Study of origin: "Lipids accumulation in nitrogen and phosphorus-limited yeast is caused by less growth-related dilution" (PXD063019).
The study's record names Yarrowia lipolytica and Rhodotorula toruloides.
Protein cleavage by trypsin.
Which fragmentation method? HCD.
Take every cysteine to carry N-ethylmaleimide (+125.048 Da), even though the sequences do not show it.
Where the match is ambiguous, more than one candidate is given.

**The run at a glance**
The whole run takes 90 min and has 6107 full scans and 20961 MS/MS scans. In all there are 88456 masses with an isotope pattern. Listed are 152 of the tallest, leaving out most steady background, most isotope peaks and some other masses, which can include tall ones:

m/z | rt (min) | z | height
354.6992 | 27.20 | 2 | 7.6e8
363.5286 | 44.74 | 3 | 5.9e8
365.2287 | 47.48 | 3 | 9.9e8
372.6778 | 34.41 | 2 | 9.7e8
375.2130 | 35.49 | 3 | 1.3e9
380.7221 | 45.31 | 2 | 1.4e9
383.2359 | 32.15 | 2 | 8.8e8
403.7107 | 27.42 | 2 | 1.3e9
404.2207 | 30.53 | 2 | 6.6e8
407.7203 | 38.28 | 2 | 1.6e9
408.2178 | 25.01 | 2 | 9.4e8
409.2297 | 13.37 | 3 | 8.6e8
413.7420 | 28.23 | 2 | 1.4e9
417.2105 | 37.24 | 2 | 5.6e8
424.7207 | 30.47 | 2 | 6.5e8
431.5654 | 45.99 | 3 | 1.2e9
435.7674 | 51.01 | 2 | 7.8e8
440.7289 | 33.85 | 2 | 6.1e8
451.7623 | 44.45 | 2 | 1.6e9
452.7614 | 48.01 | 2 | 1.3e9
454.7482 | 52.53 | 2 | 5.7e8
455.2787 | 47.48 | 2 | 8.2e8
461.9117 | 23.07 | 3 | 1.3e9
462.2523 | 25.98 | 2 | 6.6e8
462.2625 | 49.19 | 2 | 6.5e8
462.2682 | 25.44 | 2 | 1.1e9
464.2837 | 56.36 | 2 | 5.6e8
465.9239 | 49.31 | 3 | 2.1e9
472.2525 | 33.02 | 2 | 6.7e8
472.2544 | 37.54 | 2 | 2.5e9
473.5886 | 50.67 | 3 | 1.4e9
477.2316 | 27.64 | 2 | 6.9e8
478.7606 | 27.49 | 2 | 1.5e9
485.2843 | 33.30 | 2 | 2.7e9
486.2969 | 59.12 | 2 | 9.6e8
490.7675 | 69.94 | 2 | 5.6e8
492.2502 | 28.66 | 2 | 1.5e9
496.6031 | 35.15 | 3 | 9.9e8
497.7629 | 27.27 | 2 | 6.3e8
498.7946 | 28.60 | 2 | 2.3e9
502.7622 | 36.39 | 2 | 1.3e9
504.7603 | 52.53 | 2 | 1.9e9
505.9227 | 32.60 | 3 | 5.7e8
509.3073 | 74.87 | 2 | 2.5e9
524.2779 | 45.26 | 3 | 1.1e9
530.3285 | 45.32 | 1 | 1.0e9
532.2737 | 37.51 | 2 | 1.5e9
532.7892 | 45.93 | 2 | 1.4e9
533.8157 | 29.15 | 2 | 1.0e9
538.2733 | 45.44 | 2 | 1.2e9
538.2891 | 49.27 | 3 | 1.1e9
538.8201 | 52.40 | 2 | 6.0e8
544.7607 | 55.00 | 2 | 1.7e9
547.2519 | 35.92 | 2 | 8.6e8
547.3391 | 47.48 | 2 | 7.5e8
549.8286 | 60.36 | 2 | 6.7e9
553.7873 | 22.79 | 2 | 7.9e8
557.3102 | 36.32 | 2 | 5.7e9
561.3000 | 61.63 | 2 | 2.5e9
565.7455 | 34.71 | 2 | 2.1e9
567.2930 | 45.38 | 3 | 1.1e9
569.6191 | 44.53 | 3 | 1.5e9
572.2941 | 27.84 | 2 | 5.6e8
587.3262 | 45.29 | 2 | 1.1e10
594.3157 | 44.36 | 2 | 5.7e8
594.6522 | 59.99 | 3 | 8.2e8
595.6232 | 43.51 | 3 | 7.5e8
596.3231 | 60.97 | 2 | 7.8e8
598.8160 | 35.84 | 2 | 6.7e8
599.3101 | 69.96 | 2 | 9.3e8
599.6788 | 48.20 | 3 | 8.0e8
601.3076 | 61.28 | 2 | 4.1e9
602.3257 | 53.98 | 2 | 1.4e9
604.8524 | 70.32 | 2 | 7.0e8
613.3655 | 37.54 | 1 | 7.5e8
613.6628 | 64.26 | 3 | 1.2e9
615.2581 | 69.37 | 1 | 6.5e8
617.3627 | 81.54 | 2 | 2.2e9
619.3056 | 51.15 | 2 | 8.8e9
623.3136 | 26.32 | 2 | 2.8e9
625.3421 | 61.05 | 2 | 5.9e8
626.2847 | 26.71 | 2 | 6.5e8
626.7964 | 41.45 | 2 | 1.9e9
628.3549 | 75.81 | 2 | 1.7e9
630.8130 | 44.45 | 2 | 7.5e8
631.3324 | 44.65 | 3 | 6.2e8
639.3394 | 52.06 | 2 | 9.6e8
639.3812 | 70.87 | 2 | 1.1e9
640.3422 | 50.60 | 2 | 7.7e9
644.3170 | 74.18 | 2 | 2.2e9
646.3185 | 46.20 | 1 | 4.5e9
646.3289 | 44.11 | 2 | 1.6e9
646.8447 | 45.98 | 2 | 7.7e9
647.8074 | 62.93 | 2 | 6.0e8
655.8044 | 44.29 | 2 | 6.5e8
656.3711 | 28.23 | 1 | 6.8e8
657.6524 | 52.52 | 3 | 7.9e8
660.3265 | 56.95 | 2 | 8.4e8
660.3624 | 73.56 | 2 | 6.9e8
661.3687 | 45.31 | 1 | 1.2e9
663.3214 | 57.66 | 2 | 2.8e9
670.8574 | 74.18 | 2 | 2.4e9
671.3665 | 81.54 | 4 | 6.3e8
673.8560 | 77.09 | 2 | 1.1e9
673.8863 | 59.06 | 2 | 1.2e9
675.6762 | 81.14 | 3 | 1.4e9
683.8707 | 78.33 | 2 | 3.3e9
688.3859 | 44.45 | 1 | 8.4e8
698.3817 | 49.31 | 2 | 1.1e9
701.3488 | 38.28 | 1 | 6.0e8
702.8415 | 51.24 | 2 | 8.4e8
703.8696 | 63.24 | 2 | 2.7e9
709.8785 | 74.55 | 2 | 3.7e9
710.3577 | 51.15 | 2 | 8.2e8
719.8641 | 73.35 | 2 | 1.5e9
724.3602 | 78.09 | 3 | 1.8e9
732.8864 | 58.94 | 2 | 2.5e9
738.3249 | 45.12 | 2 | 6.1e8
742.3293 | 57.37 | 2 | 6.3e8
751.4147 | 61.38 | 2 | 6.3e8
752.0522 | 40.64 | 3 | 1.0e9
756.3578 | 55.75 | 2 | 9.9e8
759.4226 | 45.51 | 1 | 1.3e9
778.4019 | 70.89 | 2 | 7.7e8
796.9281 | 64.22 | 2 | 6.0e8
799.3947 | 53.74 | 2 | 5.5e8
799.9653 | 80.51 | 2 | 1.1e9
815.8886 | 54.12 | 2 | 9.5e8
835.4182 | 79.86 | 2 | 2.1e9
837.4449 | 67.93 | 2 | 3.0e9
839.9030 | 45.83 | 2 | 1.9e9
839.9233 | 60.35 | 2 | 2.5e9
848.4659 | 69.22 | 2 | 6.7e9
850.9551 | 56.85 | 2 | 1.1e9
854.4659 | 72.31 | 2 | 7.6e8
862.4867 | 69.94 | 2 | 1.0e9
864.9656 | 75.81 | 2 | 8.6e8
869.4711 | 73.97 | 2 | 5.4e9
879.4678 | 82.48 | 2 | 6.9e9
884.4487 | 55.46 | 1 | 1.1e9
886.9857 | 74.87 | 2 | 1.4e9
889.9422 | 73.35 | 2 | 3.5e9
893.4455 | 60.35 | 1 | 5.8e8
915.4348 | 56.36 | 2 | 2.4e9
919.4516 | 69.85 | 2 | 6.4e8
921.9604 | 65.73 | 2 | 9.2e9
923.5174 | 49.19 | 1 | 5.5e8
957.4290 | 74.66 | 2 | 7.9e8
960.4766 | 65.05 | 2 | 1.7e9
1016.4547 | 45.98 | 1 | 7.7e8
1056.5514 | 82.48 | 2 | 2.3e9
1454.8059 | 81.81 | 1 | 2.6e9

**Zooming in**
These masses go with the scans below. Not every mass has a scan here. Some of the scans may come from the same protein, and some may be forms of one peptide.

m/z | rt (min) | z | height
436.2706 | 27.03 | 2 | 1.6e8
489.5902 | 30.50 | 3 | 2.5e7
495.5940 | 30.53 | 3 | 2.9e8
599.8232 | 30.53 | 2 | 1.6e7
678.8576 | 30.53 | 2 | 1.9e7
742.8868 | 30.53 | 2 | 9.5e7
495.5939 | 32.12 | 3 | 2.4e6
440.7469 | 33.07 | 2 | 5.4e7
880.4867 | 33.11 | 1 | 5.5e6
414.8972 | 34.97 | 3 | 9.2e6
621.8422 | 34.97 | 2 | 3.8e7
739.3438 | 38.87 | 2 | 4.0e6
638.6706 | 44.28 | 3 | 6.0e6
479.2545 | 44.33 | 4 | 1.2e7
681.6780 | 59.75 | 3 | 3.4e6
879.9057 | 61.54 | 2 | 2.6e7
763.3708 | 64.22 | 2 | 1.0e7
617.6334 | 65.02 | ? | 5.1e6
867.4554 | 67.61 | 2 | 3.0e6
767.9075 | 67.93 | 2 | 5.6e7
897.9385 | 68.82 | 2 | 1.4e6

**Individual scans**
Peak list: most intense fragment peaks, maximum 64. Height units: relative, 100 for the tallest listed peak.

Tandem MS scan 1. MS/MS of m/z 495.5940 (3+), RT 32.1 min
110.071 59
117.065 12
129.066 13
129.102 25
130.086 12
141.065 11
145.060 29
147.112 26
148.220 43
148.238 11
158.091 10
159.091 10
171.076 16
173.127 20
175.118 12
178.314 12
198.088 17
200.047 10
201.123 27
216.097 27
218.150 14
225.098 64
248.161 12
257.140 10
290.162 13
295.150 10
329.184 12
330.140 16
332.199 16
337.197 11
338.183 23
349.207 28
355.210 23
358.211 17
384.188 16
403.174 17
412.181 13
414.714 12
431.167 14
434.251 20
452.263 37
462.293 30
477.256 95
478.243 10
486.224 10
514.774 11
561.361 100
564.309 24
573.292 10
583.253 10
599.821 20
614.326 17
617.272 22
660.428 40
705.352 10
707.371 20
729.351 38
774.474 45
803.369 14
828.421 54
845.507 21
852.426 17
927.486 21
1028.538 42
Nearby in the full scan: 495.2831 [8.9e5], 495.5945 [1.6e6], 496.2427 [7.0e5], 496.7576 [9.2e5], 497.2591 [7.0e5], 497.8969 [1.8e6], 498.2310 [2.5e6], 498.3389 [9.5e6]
Candidate sequences:
* AGSAAVTVVDSHSGVK	0.99
Protein: Coronin (RHTO0S_03e07602g, A0A061AMA5)
Ion assignments: Imm-H at 110.071 | y8 at 828.421 | y10 at 1028.538 | y7 at 729.351 | b3 at 216.097 | y1 at 147.112 | y1-H2O at 129.102 | y11++ at 564.309 | y9 at 927.486 | y12++ at 599.821 | y15++ at 707.371 | b3-H2O at 198.088 | y6 at 614.326 | b2 at 129.066 | y1-NH3 at 130.086 | y8++ at 414.714 | int(SAAV) at 329.184 | y10++ at 514.774

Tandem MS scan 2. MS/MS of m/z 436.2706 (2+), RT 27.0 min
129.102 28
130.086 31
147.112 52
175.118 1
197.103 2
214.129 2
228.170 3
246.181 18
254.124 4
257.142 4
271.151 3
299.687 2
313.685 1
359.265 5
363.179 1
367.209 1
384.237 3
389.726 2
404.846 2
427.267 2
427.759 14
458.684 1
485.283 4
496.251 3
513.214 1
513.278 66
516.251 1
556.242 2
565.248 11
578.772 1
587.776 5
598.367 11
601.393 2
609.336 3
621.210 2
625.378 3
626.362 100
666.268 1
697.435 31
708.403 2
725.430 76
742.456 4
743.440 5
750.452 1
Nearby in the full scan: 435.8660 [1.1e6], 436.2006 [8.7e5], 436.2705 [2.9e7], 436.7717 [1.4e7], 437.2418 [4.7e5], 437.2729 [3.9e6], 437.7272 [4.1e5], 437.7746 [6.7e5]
Candidate sequences:
* NRLEIVK	0.99
Protein: Peroxidase (FGENESH: predicted gene_3.362, A0A0K3CBX9)
Ion assignments: b5 at 626.362 | b6 at 725.430 | b4 at 513.278 | y1 at 147.112 | a6 at 697.435 | y1-NH3 at 130.086 | y1-H2O at 129.102 | y2 at 246.181 | prec-NH3++ at 427.759 | a5 at 598.367 | y3 at 359.265 | a4 at 485.283 | b2-NH3 at 254.124 | b4++ at 257.142 | b2 at 271.151 | b4-NH3 at 496.251 | y2-H2O at 228.170 | b5-NH3 at 609.336 | b3 at 384.237 | y5 at 601.393 | b6-NH3 at 708.403 | prec-H2O++ at 427.267 | b5++ at 313.685 | b3-NH3 at 367.209

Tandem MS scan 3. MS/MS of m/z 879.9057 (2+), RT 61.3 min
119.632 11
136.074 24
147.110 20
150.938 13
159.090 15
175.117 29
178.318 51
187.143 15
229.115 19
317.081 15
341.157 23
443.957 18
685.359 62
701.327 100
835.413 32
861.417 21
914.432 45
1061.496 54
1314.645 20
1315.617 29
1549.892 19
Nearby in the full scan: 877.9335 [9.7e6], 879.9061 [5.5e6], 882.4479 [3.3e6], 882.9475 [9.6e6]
Candidate sequences:
* VEEPGWFNDPDQVAR	0.90
Protein: Uncharacterized protein (FGENESH: predicted gene_14.123, A0A0K3CPU1)
Ion assignments: y12++ at 701.327 | y6 at 685.359 | y9 at 1061.496 | y8 at 914.432 | y1 at 175.117 | int(PGW) at 341.157 | b2 at 229.115 | Imm-W at 159.090

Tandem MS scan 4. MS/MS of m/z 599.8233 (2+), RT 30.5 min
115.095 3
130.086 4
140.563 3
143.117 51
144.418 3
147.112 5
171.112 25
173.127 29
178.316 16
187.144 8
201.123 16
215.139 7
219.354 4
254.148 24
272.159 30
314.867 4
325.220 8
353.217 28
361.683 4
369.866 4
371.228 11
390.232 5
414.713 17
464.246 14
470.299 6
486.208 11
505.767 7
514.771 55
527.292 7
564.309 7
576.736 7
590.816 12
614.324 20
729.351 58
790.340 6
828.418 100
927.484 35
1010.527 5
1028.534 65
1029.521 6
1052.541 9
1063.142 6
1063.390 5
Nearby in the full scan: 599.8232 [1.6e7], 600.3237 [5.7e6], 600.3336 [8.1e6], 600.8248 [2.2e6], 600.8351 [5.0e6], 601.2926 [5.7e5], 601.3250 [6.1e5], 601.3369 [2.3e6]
Compared with scan 1, the neutral mass is about 286.13 Da lighter. Shared peaks include scan 1's y6, y7, y8, y8++, y9, y10, y10++ and y11++.
Candidate sequences:
* AVTVVDSHSGVK	0.99
Protein: Coronin (RHTO0S_03e07602g, A0A061AMA5)
Ion assignments: y8 at 828.418 | y10 at 1028.534 | y7 at 729.351 | y10++ at 514.771 | a2 at 143.117 | y9 at 927.484 | b3 at 272.159 | int(VT-CO) at 173.127 | b4-H2O at 353.217 | b2 at 171.112 | b3-H2O at 254.148 | y6 at 614.324 | y8++ at 414.713 | int(VT) at 201.123 | y9++ at 464.246 | prec-H2O++ at 590.816 | b4 at 371.228 | b11 at 1052.541 | y5 at 527.292 | y10-H2O++ at 505.767 | y11++ at 564.309 | b5 at 470.299 | y4 at 390.232 | y10-H2O at 1010.527 | y1 at 147.112 | y1-NH3 at 130.086

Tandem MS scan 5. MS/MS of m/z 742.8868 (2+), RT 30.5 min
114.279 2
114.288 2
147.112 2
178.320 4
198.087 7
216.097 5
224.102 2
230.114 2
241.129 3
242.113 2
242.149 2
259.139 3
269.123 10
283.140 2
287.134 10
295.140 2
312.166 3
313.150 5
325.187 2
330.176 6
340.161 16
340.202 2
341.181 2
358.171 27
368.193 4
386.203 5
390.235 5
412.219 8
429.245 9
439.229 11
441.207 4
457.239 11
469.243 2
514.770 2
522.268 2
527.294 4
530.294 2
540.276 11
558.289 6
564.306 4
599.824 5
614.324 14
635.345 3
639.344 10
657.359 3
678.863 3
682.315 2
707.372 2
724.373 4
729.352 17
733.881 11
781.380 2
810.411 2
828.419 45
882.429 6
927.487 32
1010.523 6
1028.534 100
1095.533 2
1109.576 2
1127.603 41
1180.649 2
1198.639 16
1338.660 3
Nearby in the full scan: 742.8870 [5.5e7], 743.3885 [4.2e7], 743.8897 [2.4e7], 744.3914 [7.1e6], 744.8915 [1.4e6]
The same neutral mass as scan 1, at another charge, but 2 min earlier. The peaks in common include that scan's y7, y8, y9, y10, y10++, y11++, y12++ and y15++.
Candidate sequences:
* AGSAAVTVVDSHSGVK	0.99
Protein: Coronin (RHTO0S_03e07602g, A0A061AMA5)
Ion assignments: y10 at 1028.534 | y8 at 828.419 | y11 at 1127.603 | y9 at 927.487 | b5 at 358.171 | y7 at 729.352 | y12 at 1198.639 | b5-H2O at 340.161 | y6 at 614.324 | b6 at 457.239 | b7-H2O at 540.276 | b6-H2O at 439.229 | prec-H2O++ at 733.881 | b4 at 287.134 | b4-H2O at 269.123 | b8-H2O at 639.344 | a6 at 429.245 | b3-H2O at 198.087 | a5 at 330.176 | b7 at 558.289 | y10-H2O at 1010.523 | y4 at 390.235 | b3 at 216.097 | y12++ at 599.824 | y11++ at 564.306 | y5 at 527.294 | y13++ at 635.345 | a4 at 259.139 | b15 at 1338.660 | y14++ at 678.863 | b8 at 657.359 | y10++ at 514.770 | y1 at 147.112 | y8-H2O at 810.411 | a7 at 530.294 | int(SAA) at 230.114 | int(AAV) at 242.149 | b12 at 1095.533 | y15++ at 707.372

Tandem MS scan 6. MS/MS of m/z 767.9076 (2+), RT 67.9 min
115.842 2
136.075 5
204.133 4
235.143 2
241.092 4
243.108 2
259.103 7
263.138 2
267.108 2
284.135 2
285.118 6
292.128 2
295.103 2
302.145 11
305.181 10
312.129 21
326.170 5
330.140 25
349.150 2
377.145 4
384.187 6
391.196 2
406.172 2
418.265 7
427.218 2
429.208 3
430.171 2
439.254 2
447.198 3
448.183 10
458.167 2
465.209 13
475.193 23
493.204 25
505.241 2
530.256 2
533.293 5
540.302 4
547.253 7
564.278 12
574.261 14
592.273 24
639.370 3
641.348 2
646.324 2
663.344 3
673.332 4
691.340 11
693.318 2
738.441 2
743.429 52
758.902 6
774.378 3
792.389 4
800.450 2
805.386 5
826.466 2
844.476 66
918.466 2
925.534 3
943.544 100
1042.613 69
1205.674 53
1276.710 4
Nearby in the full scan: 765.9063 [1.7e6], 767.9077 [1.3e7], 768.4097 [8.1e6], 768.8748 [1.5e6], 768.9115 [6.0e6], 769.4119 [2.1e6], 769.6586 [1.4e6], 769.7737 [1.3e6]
Candidate sequences:
* SGGGAYVVTPLDITGK	0.99
Protein: Coronin (RHTO0S_03e07602g, A0A061AMA5)
Ion assignments: y9 at 943.544 | y10 at 1042.613 | y8 at 844.476 | y11 at 1205.674 | y7 at 743.429 | b6 at 493.204 | b5 at 330.140 | b7 at 592.273 | b6-H2O at 475.193 | b5-H2O at 312.129 | b7-H2O at 574.261 | a6 at 465.209 | a7 at 564.278 | b8 at 691.340 | a5 at 302.145 | y3 at 305.181 | b4 at 259.103 | y4 at 418.265 | prec-H2O++ at 758.902 | int(PLD) at 326.170 | Imm-Y at 136.075 | y5 at 533.293 | b9 at 792.389 | y12 at 1276.710 | b4-H2O at 241.092 | y2 at 204.133 | b8-H2O at 673.332 | int(PLDIT) at 540.302 | y9-H2O at 925.534 | a8 at 663.344 | b9-H2O at 774.378 | int(GGGA) at 243.108 | int(YV-CO) at 235.143 | int(YV) at 263.138 | int(PLDI) at 439.254 | y8-H2O at 826.466 | int(TPLD) at 427.218 | int(GAY) at 292.128 | int(GGAY) at 349.150 | int(GAYV) at 391.196

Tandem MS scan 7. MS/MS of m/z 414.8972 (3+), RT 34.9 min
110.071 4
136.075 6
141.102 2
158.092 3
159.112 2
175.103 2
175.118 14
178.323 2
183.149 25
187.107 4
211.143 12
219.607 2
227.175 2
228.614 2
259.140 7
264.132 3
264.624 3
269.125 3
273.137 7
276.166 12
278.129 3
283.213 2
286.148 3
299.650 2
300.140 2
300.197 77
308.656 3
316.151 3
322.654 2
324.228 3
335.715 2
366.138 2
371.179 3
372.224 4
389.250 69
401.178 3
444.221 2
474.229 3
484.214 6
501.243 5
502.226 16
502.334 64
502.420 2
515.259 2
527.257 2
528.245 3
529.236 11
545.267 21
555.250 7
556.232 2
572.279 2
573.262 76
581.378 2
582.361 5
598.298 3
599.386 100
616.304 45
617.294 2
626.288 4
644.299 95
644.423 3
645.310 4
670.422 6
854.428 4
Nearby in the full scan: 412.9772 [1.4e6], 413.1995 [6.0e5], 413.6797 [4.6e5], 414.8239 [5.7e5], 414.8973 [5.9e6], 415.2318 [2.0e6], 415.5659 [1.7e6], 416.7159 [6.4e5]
Candidate sequences:
* ERDTAAPLLTR	0.99
Protein: BY PROTMAP: gi|472588017|gb|EMS25513.1| PH domain containing protein [Rhodosporidium toruloides NP11] gi|647401479|emb|CDR47744.1| RHTO0S15e01442g1_1 [Rhodosporidium toruloides] (FGENESH: predicted gene_7.474, A0A0K3CH19)
Ion assignments: y5 at 599.386 | b6 at 644.299 | y5++ at 300.197 | b5 at 573.262 | y3 at 389.250 | y4 at 502.334 | a6 at 616.304 | int(PL-CO) at 183.149 | a5 at 545.267 | b4 at 502.226 | y1 at 175.118 | y2 at 276.166 | int(PL) at 211.143 | y2-NH3 at 259.140 | b5-H2O at 555.250 | b4-H2O at 484.214 | y6 at 670.422 | y5-NH3 at 582.361 | b8 at 854.428 | y3-NH3 at 372.224 | b6-H2O at 626.288 | b3 at 401.178 | b2-NH3 at 269.125 | b2 at 286.148 | int(PLL) at 324.228 | b5-H2O++ at 278.129 | b7++ at 371.179 | y1-NH3 at 158.092 | a4 at 474.229 | y5-H2O at 581.378 | y6++ at 335.715 | b5-NH3 at 556.232 | int(LL) at 227.175 | b6++ at 322.654 | int(RDTA) at 444.221

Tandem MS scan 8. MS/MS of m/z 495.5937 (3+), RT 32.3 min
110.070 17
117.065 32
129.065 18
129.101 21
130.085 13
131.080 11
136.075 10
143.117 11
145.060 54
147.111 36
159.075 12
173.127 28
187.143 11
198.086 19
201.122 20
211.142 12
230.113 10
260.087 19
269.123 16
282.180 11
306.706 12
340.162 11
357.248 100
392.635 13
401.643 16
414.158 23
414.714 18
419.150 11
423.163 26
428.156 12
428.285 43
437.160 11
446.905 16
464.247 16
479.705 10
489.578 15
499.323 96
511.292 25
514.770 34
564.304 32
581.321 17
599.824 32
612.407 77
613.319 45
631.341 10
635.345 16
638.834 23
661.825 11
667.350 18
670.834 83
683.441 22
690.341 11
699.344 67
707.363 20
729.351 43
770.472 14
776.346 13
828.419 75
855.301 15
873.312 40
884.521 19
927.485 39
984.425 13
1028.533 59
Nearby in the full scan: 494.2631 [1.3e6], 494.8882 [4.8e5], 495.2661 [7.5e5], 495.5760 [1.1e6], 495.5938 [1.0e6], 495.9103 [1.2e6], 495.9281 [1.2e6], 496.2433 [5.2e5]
Same neutral mass as scan 5, at another charge, but 2 min later. Recurring here: that scan's y8, y9, y10, y10++, y11++, y12++, y13++ and y15++.
Candidate sequences:
* AGSAAVTVVDSHSGVK	0.99
Protein: Coronin (RHTO0S_03e07602g, A0A061AMA5)
Ion assignments: y8 at 828.419 | y10 at 1028.533 | y7 at 729.351 | y9 at 927.485 | y1 at 147.111 | y10++ at 514.770 | y11++ at 564.304 | y12++ at 599.824 | y1-H2O at 129.101 | y15++ at 707.363 | b3-H2O at 198.086 | b2 at 129.065 | y8++ at 414.714 | Imm-H at 110.070 | y13++ at 635.345 | b4-H2O at 269.123 | y9++ at 464.247 | y1-NH3 at 130.085 | b5-H2O at 340.162 | int(SAA) at 230.113
Probable second peptide in the scan: SGDGM(ox)HNSALAAPLK (3+), giving b2 at 145.060 | b3 at 260.087 | y3 at 357.248 | y4 at 428.285 | y5 at 499.323 | y6 at 612.407 | y7 at 683.441 | y8 at 770.472 | b9 at 873.312 | y9 at 884.521

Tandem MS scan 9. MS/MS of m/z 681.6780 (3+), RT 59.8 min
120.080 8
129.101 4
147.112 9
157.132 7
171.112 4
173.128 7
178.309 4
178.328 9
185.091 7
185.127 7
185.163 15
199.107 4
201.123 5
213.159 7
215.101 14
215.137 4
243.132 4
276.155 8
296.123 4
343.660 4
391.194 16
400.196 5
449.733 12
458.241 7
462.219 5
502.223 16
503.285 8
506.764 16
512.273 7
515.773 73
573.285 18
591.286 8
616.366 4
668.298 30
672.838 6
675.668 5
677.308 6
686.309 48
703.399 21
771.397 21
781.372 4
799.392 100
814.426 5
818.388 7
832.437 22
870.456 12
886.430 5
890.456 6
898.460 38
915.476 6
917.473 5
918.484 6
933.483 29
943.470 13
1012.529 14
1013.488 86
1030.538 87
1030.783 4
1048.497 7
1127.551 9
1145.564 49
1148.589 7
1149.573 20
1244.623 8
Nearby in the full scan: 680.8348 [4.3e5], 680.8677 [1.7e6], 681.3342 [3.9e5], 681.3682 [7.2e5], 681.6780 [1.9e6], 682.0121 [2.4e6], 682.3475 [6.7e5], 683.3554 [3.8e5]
Candidate sequences:
* DRTEPSIVDPTESINIEK	0.99
Protein: RNB domain-containing protein (FGENESH: predicted gene_3.87, A0A0K3CB78)
Ion assignments: b7 at 799.392 | y9 at 1030.538 | b9 at 1013.488 | y9++ at 515.773 | y10 at 1145.564 | b6 at 686.309 | b8 at 898.460 | b6-H2O at 668.298 | y8 at 933.483 | y7 at 832.437 | y14++ at 771.397 | y6 at 703.399 | y10++ at 573.285 | b7-H2O++ at 391.194 | b4 at 502.223 | y9-H2O++ at 506.764 | int(IV-CO) at 185.163 | int(VD) at 215.101 | y9-H2O at 1012.529 | b8++ at 449.733 | y1 at 147.112 | y10-H2O at 1127.551 | y11 at 1244.623 | y4 at 503.285 | y2 at 276.155 | int(IV) at 213.159 | int(PS) at 185.091 | y8-H2O++ at 458.241 | int(PSIVD) at 512.273 | int(SI-CO) at 173.128 | y8-H2O at 915.476 | prec-H2O+++ at 675.668 | b7++ at 400.196 | int(SI) at 201.123 | y7-H2O at 814.426 | int(IE-CO) at 215.137 | int(IE) at 243.132 | int(PT) at 199.107 | y1-H2O at 129.101 | int(PT-CO) at 171.112 | b7-H2O at 781.372 | y5 at 616.366 | b6++ at 343.660

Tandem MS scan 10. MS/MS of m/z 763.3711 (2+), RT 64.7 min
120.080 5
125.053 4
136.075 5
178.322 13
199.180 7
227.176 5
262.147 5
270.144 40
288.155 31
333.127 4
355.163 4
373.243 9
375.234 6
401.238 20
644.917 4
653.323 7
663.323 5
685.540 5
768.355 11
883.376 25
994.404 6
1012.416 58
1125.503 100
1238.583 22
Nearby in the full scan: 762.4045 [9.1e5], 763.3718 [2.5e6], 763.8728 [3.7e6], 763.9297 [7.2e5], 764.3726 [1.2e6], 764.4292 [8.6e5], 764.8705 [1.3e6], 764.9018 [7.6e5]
Candidate sequences:
* SSLIIEDDYDLSR	0.99
Protein: BY PROTMAP: gi|472588017|gb|EMS25513.1| PH domain containing protein [Rhodosporidium toruloides NP11] gi|647401479|emb|CDR47744.1| RHTO0S15e01442g1_1 [Rhodosporidium toruloides] (FGENESH: predicted gene_7.474, A0A0K3CH19)
Ion assignments: y9 at 1125.503 | y8 at 1012.416 | b3-H2O at 270.144 | b3 at 288.155 | y7 at 883.376 | y10 at 1238.583 | b4 at 401.238 | y6 at 768.355 | a4 at 373.243 | y5 at 653.323 | int(LI-CO) at 199.180 | y3 at 375.234 | y8-H2O at 994.404 | Imm-Y at 136.075 | y2 at 262.147 | int(LI) at 227.176

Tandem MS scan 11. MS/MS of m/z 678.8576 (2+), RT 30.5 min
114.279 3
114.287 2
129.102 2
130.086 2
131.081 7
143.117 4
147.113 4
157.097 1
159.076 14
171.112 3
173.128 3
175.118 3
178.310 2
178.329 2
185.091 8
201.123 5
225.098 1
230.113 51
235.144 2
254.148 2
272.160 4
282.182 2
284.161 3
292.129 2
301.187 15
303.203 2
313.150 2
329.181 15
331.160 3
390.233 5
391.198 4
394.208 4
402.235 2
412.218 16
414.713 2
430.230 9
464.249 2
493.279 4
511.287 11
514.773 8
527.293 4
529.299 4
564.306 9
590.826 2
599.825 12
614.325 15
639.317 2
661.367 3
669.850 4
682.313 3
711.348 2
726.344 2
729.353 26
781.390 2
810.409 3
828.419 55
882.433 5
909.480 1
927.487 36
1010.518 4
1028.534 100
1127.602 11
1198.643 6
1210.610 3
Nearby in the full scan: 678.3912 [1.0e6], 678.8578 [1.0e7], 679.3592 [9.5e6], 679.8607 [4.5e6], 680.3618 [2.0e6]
Compared with scan 5, the neutral mass is about 128.06 Da lighter. The two peak together, so the shorter may have broken off the longer in the ion source. Shared peaks include scan 5's y8, y9, y10, y10++, y11, y11++, y12 and y12++. Moved by the same mass: scan 5's b4 to 159.076 (b2 here), b5 to 230.113 (b3 here), b6 to 329.181 (b4 here), b7 to 430.230 (b5 here), b8 to 529.299 (b6 here).
Candidate sequences:
* SAAVTVVDSHSGVK	0.99
Protein: Coronin (RHTO0S_03e07602g, A0A061AMA5)
Ion assignments: y10 at 1028.534 | y8 at 828.419 | b3 at 230.113 | y9 at 927.487 | y7 at 729.353 | b5-H2O at 412.218 | y6 at 614.325 | a4 at 301.187 | b4 at 329.181 | b2 at 159.076 | y12++ at 599.825 | y11 at 1127.602 | b6-H2O at 511.287 | y11++ at 564.306 | b5 at 430.230 | y10++ at 514.773 | a2 at 131.081 | y12 at 1198.643 | y4 at 390.233 | int(VT) at 201.123 | prec-H2O++ at 669.850 | y5 at 527.293 | y10-H2O at 1010.518 | int(AV-CO) at 143.117 | int(AVT) at 272.160 | b6 at 529.299 | y1 at 147.113 | b13 at 1210.610 | int(VT-CO) at 173.128 | int(AV) at 171.112 | y8-H2O at 810.409 | int(AVT-H2O) at 254.148 | y7-H2O at 711.348 | y3 at 303.203 | y9++ at 464.249 | y12-H2O++ at 590.826 | y1-H2O at 129.102 | y8++ at 414.713 | y1-NH3 at 130.086 | a5 at 402.235 | int(GV) at 157.097 | int(SH) at 225.098 | y9-H2O at 909.480

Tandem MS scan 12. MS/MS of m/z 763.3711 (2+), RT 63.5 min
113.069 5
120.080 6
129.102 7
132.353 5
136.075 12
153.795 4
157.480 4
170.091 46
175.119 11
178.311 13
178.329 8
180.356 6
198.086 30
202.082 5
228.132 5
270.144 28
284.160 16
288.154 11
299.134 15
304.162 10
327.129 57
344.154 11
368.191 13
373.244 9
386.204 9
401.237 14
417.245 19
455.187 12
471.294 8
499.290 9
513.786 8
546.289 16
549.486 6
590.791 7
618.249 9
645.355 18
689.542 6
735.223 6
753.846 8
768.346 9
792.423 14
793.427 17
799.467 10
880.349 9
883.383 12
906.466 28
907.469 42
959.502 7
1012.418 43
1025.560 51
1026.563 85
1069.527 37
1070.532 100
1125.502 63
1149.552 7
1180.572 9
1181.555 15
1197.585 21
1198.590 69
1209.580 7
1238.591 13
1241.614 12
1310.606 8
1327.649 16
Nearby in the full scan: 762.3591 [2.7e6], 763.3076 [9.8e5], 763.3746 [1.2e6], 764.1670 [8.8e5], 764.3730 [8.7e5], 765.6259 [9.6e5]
The same precursor as scan 10. Shared peaks include that scan's b3, b4, y6, y7, y8, y9 and y10.
Candidate sequences:
* SSLIIEDDYDLSR	0.99
Protein: BY PROTMAP: gi|472588017|gb|EMS25513.1| PH domain containing protein [Rhodosporidium toruloides NP11] gi|647401479|emb|CDR47744.1| RHTO0S15e01442g1_1 [Rhodosporidium toruloides] (FGENESH: predicted gene_7.474, A0A0K3CH19)
Ion assignments: y9 at 1125.502 | y8 at 1012.418 | b3-H2O at 270.144 | b4 at 401.237 | y10 at 1238.591 | Imm-Y at 136.075 | y7 at 883.383 | y1 at 175.119 | b3 at 288.154 | a4 at 373.244 | y6 at 768.346

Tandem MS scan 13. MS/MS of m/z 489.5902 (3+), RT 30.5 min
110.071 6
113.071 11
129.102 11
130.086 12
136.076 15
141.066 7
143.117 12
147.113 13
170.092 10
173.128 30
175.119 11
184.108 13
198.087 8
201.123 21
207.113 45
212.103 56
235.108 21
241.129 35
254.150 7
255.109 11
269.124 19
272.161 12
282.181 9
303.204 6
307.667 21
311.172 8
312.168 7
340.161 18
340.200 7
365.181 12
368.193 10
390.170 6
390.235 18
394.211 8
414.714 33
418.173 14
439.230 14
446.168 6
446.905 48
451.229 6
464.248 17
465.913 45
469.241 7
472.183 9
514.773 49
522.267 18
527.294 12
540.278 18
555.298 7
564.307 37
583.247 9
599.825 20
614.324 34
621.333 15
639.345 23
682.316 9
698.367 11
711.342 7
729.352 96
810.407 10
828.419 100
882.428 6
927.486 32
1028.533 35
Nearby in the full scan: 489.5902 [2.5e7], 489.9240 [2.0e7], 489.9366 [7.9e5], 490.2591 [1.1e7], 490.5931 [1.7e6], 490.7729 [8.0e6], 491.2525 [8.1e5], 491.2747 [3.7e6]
Against scan 5, this peptide measures about 18.01 Da lighter. The peaks in common include that scan's y6, y7, y8, y9, y10, y10++, y11++ and y12++. Moved by the same mass: scan 5's b3 to 198.087, b4 to 269.124, b5 to 340.161, b6 to 439.230, b7 to 540.278.
Candidate sequences:
* AGS(-h2o)AAVTVVDSHSGVK	0.85
Protein: Coronin (RHTO0S_03e07602g, A0A061AMA5)
Ion assignments: y8 at 828.419 | y7 at 729.352 | int(S(-h2o)AA) at 212.103 | y10++ at 514.773 | y14+++ at 446.905 | y15+++ at 465.913 | y11++ at 564.307 | y10 at 1028.533 | a4 at 241.129 | y6 at 614.324 | y8++ at 414.714 | y9 at 927.486 | int(VT-CO) at 173.128 | b8 at 639.345 | int(VT) at 201.123 | y6++ at 307.667 | y12++ at 599.825 | b4 at 269.124 | b5 at 340.161 | y4 at 390.235 | b7-H2O at 522.267 | b7 at 540.278 | y9++ at 464.248 | b8-H2O at 621.333 | b6 at 439.230 | y1 at 147.113 | int(AVT) at 272.161 | y1-NH3 at 130.086 | y5 at 527.294 | y7++ at 365.181 | int(S(-h2o)A-CO) at 113.071 | y15++ at 698.367 | y1-H2O at 129.102 | y8-H2O at 810.407 | a3 at 170.092 | b3 at 198.087 | int(S(-h2o)AAV) at 311.172 | int(S(-h2o)A) at 141.066 | y11-H2O++ at 555.298 | y7-H2O at 711.342 | a5 at 312.168 | int(AVT-H2O) at 254.150 | Imm-H at 110.071 | y3 at 303.204

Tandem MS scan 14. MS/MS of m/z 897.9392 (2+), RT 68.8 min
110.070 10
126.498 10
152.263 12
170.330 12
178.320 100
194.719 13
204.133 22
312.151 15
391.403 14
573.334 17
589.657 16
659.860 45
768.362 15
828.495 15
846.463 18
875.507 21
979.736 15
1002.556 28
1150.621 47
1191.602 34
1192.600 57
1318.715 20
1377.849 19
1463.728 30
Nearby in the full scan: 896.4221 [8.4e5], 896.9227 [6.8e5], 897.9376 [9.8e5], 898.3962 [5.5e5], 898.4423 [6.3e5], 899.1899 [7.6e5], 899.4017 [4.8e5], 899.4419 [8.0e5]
Candidate sequences: unknown

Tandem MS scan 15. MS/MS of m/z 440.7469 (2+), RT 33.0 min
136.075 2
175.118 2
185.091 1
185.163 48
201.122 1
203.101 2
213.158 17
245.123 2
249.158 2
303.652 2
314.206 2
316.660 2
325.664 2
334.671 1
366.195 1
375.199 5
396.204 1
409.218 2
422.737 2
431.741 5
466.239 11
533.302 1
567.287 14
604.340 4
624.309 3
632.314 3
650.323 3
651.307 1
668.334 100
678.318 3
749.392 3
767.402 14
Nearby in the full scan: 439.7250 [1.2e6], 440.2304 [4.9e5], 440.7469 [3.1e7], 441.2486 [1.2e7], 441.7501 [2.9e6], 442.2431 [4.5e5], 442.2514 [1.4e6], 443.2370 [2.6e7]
Candidate sequences:
* IVTTGFSR	0.99
Protein: Coronin (RHTO0S_03e07602g, A0A061AMA5)
Ion assignments: y6 at 668.334 | a2 at 185.163 | b2 at 213.158 | y5 at 567.287 | y7 at 767.402 | y4 at 466.239 | y7-H2O++ at 375.199 | prec-H2O++ at 431.741 | y7-H2O at 749.392 | y6-H2O at 650.323 | b3 at 314.206 | y2-NH3 at 245.123 | y6-H2O++ at 325.664 | y3 at 409.218 | y1 at 175.118 | int(TT) at 203.101 | y6-NH3 at 651.307 | int(TT-H2O) at 185.091 | y6++ at 334.671 | int(VT) at 201.122

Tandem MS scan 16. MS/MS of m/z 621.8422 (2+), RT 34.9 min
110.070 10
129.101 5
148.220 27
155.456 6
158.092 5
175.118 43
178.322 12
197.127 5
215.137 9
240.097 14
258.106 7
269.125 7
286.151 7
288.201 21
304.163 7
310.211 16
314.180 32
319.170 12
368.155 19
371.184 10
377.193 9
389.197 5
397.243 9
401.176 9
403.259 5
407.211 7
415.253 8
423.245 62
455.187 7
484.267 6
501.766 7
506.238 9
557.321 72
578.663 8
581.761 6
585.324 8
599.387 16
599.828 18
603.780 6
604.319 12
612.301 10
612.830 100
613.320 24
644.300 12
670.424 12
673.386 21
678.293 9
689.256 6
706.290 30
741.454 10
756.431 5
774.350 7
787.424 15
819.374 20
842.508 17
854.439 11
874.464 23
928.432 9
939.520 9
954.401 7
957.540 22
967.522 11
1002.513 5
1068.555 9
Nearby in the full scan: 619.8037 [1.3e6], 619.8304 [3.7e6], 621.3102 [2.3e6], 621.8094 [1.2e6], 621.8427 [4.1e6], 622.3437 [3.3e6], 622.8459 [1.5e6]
The same neutral mass as scan 7, at another charge and at about the same time. Shared peaks include that scan's b2, b3, b6, b7++, b8, y1, y5 and y6.
Candidate sequences:
* ERDTAAPLLTR	0.99
Protein: BY PROTMAP: gi|472588017|gb|EMS25513.1| PH domain containing protein [Rhodosporidium toruloides NP11] gi|647401479|emb|CDR47744.1| RHTO0S15e01442g1_1 [Rhodosporidium toruloides] (FGENESH: predicted gene_7.474, A0A0K3CH19)
Ion assignments: prec-H2O++ at 612.830 | y10++ at 557.321 | y1 at 175.118 | prec-NH3++ at 613.320 | y9 at 957.540 | y8 at 842.508 | y5 at 599.387 | b6 at 644.300 | y6 at 670.424 | b9 at 967.522 | b8 at 854.439 | b7++ at 371.184 | y7 at 741.454 | b3 at 401.176 | y9-H2O at 939.520 | b10 at 1068.555 | int(LT) at 215.137 | b2-NH3 at 269.125 | b2 at 286.151 | b9++ at 484.267 | y1-NH3 at 158.092 | int(LT-H2O) at 197.127

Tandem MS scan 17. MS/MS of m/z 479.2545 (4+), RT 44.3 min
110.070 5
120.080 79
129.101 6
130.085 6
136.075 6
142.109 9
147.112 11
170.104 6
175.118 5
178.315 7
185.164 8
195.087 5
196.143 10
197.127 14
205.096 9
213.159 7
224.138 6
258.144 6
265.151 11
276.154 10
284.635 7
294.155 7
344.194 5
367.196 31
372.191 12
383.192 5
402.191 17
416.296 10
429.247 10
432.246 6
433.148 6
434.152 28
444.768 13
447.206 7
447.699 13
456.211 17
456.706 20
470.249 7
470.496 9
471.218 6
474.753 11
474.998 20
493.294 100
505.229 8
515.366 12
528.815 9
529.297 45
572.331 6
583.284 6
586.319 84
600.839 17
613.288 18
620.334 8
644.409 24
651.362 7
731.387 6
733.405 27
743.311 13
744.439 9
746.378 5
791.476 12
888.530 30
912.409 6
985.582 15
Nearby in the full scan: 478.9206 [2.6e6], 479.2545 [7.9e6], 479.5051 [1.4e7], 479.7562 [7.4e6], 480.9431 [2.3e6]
Candidate sequences:
* MRNPNTGSAPPFEVLRK	0.99
Protein: RNB domain-containing protein (FGENESH: predicted gene_3.87, A0A0K3CB78)
Ion assignments: y8++ at 493.294 | int(PFEVL) at 586.319 | Imm-F at 120.080 | y7 at 888.530 | y5 at 644.409 | b9-NH3++ at 456.706 | prec-NH3++++ at 474.998 | b5 at 613.288 | b3 at 402.191 | y11++ at 600.839 | b9-H2O++ at 456.211 | y8 at 985.582 | y7++ at 444.768 | y6 at 791.476 | y4 at 515.366 | y1 at 147.112 | prec-H2O++++ at 474.753 | y3 at 416.296 | y9++ at 528.815 | int(VL-CO) at 185.164 | b10-NH3++ at 505.229 | y12++ at 651.362 | int(VL) at 213.159 | y10++ at 572.331 | y1-NH3 at 130.085 | y1-H2O at 129.101

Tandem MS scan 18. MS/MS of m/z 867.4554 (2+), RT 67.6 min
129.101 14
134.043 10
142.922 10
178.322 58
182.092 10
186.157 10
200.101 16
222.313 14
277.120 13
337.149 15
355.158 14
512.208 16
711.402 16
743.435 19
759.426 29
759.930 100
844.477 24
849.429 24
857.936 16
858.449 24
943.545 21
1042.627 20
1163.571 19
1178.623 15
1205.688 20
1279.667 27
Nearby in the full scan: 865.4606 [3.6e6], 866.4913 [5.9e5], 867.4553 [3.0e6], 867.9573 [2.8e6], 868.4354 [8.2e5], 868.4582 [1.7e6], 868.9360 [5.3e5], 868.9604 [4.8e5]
Relative to scan 6, this peptide measures about 199.10 Da heavier. Recurring here: that scan's y7, y8, y9, y10 and y11.
Candidate sequences:
* QASGGGAYVVTPLDITGK	0.90
Protein: Coronin (RHTO0S_03e07602g, A0A061AMA5)
Ion assignments: prec-H2O++ at 858.449 | y8 at 844.477 | y9 at 943.545 | y10 at 1042.627 | y11 at 1205.688 | y7 at 743.435 | b7-NH3 at 512.208 | b2 at 200.101 | b2-H2O at 182.092

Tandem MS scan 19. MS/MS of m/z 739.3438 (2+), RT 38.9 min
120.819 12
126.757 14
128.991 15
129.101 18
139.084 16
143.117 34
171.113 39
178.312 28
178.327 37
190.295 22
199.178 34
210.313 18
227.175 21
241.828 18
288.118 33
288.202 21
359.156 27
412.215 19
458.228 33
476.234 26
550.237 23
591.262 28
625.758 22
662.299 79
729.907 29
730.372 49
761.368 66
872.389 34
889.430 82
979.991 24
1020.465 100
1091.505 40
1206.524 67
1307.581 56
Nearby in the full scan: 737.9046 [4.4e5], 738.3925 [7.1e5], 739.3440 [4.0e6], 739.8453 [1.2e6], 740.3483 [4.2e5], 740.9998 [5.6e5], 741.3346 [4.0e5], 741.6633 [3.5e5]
Candidate sequences:
* VATDAMQVADAEEK	0.99
Protein: Dynein light chain (FGENESH: predicted gene_1.715, A0A061AF09)
Ion assignments: y9 at 1020.465 | y8 at 889.430 | y6 at 662.299 | y11 at 1206.524 | y7 at 761.368 | y12 at 1307.581 | y10 at 1091.505 | b2 at 171.113 | a2 at 143.117 | int(ATD) at 288.118 | b5 at 458.228 | y5 at 591.262 | int(ATDA) at 359.156 | y4 at 476.234

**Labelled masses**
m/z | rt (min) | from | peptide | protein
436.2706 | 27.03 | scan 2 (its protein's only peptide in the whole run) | NRLEIVK | Peroxidase (A0A0K3CBX9) (rests on one peptide)
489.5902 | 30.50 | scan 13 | AGS(-h2o)AAVTVVDSHSGVK | Coronin (A0A061AMA5)
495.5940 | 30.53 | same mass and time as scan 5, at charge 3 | AGSAAVTVVDSHSGVK | Coronin (A0A061AMA5)
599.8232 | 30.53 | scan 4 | AVTVVDSHSGVK | Coronin (A0A061AMA5)
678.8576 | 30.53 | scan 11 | SAAVTVVDSHSGVK | Coronin (A0A061AMA5)
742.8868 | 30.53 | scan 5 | AGSAAVTVVDSHSGVK | Coronin (A0A061AMA5)
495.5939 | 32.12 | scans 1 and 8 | AGSAAVTVVDSHSGVK | Coronin (A0A061AMA5)
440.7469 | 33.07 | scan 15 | IVTTGFSR | Coronin (A0A061AMA5)
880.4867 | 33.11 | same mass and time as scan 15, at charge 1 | IVTTGFSR | Coronin (A0A061AMA5)
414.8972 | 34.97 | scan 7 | ERDTAAPLLTR | BY PROTMAP: gi|472588017|gb|EMS25513.1| PH domain containing protein [Rhodosporidium toruloides NP11] gi|647401479|emb|CDR47744.1| RHTO0S15e01442g1_1 [Rhodosporidium toruloides] (A0A0K3CH19)
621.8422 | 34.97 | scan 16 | ERDTAAPLLTR | BY PROTMAP: gi|472588017|gb|EMS25513.1| PH domain containing protein [Rhodosporidium toruloides NP11] gi|647401479|emb|CDR47744.1| RHTO0S15e01442g1_1 [Rhodosporidium toruloides] (A0A0K3CH19)
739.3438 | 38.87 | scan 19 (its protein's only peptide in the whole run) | VATDAMQVADAEEK | Dynein light chain (A0A061AF09) (rests on one peptide)
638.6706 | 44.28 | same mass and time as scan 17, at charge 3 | MRNPNTGSAPPFEVLRK | RNB domain-containing protein (A0A0K3CB78)
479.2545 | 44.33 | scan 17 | MRNPNTGSAPPFEVLRK | RNB domain-containing protein (A0A0K3CB78)
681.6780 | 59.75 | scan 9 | DRTEPSIVDPTESINIEK | RNB domain-containing protein (A0A0K3CB78)
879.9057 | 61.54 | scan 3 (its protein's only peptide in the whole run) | VEEPGWFNDPDQVAR | Uncharacterized protein (A0A0K3CPU1) (rests on one peptide)
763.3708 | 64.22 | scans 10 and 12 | SSLIIEDDYDLSR | BY PROTMAP: gi|472588017|gb|EMS25513.1| PH domain containing protein [Rhodosporidium toruloides NP11] gi|647401479|emb|CDR47744.1| RHTO0S15e01442g1_1 [Rhodosporidium toruloides] (A0A0K3CH19)
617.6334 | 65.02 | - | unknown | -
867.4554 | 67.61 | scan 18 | QASGGGAYVVTPLDITGK | Coronin (A0A061AMA5)
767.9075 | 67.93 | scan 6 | SGGGAYVVTPLDITGK | Coronin (A0A061AMA5)
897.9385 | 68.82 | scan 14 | unknown | -

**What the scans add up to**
- Scans 1, 4, 5, 6, 8, 11, 13, 15 and 18: 6 peptides of Coronin (RHTO0S_03e07602g, A0A061AMA5). These scans cover residues 51-68, 211-226 and 239-246 of its 525 residues.
- Scans 7, 10, 12 and 16: 2 peptides of BY PROTMAP: gi|472588017|gb|EMS25513.1| PH domain containing protein [Rhodosporidium toruloides NP11] gi|647401479|emb|CDR47744.1| RHTO0S15e01442g1_1 [Rhodosporidium toruloides] (FGENESH: predicted gene_7.474, A0A0K3CH19). These scans cover residues 201-211 and 609-621 of its 855 residues.
- Scans 9 and 17: 2 peptides of RNB domain-containing protein (FGENESH: predicted gene_3.87, A0A0K3CB78). These scans cover residues 344-361 and 910-926 of its 1128 residues.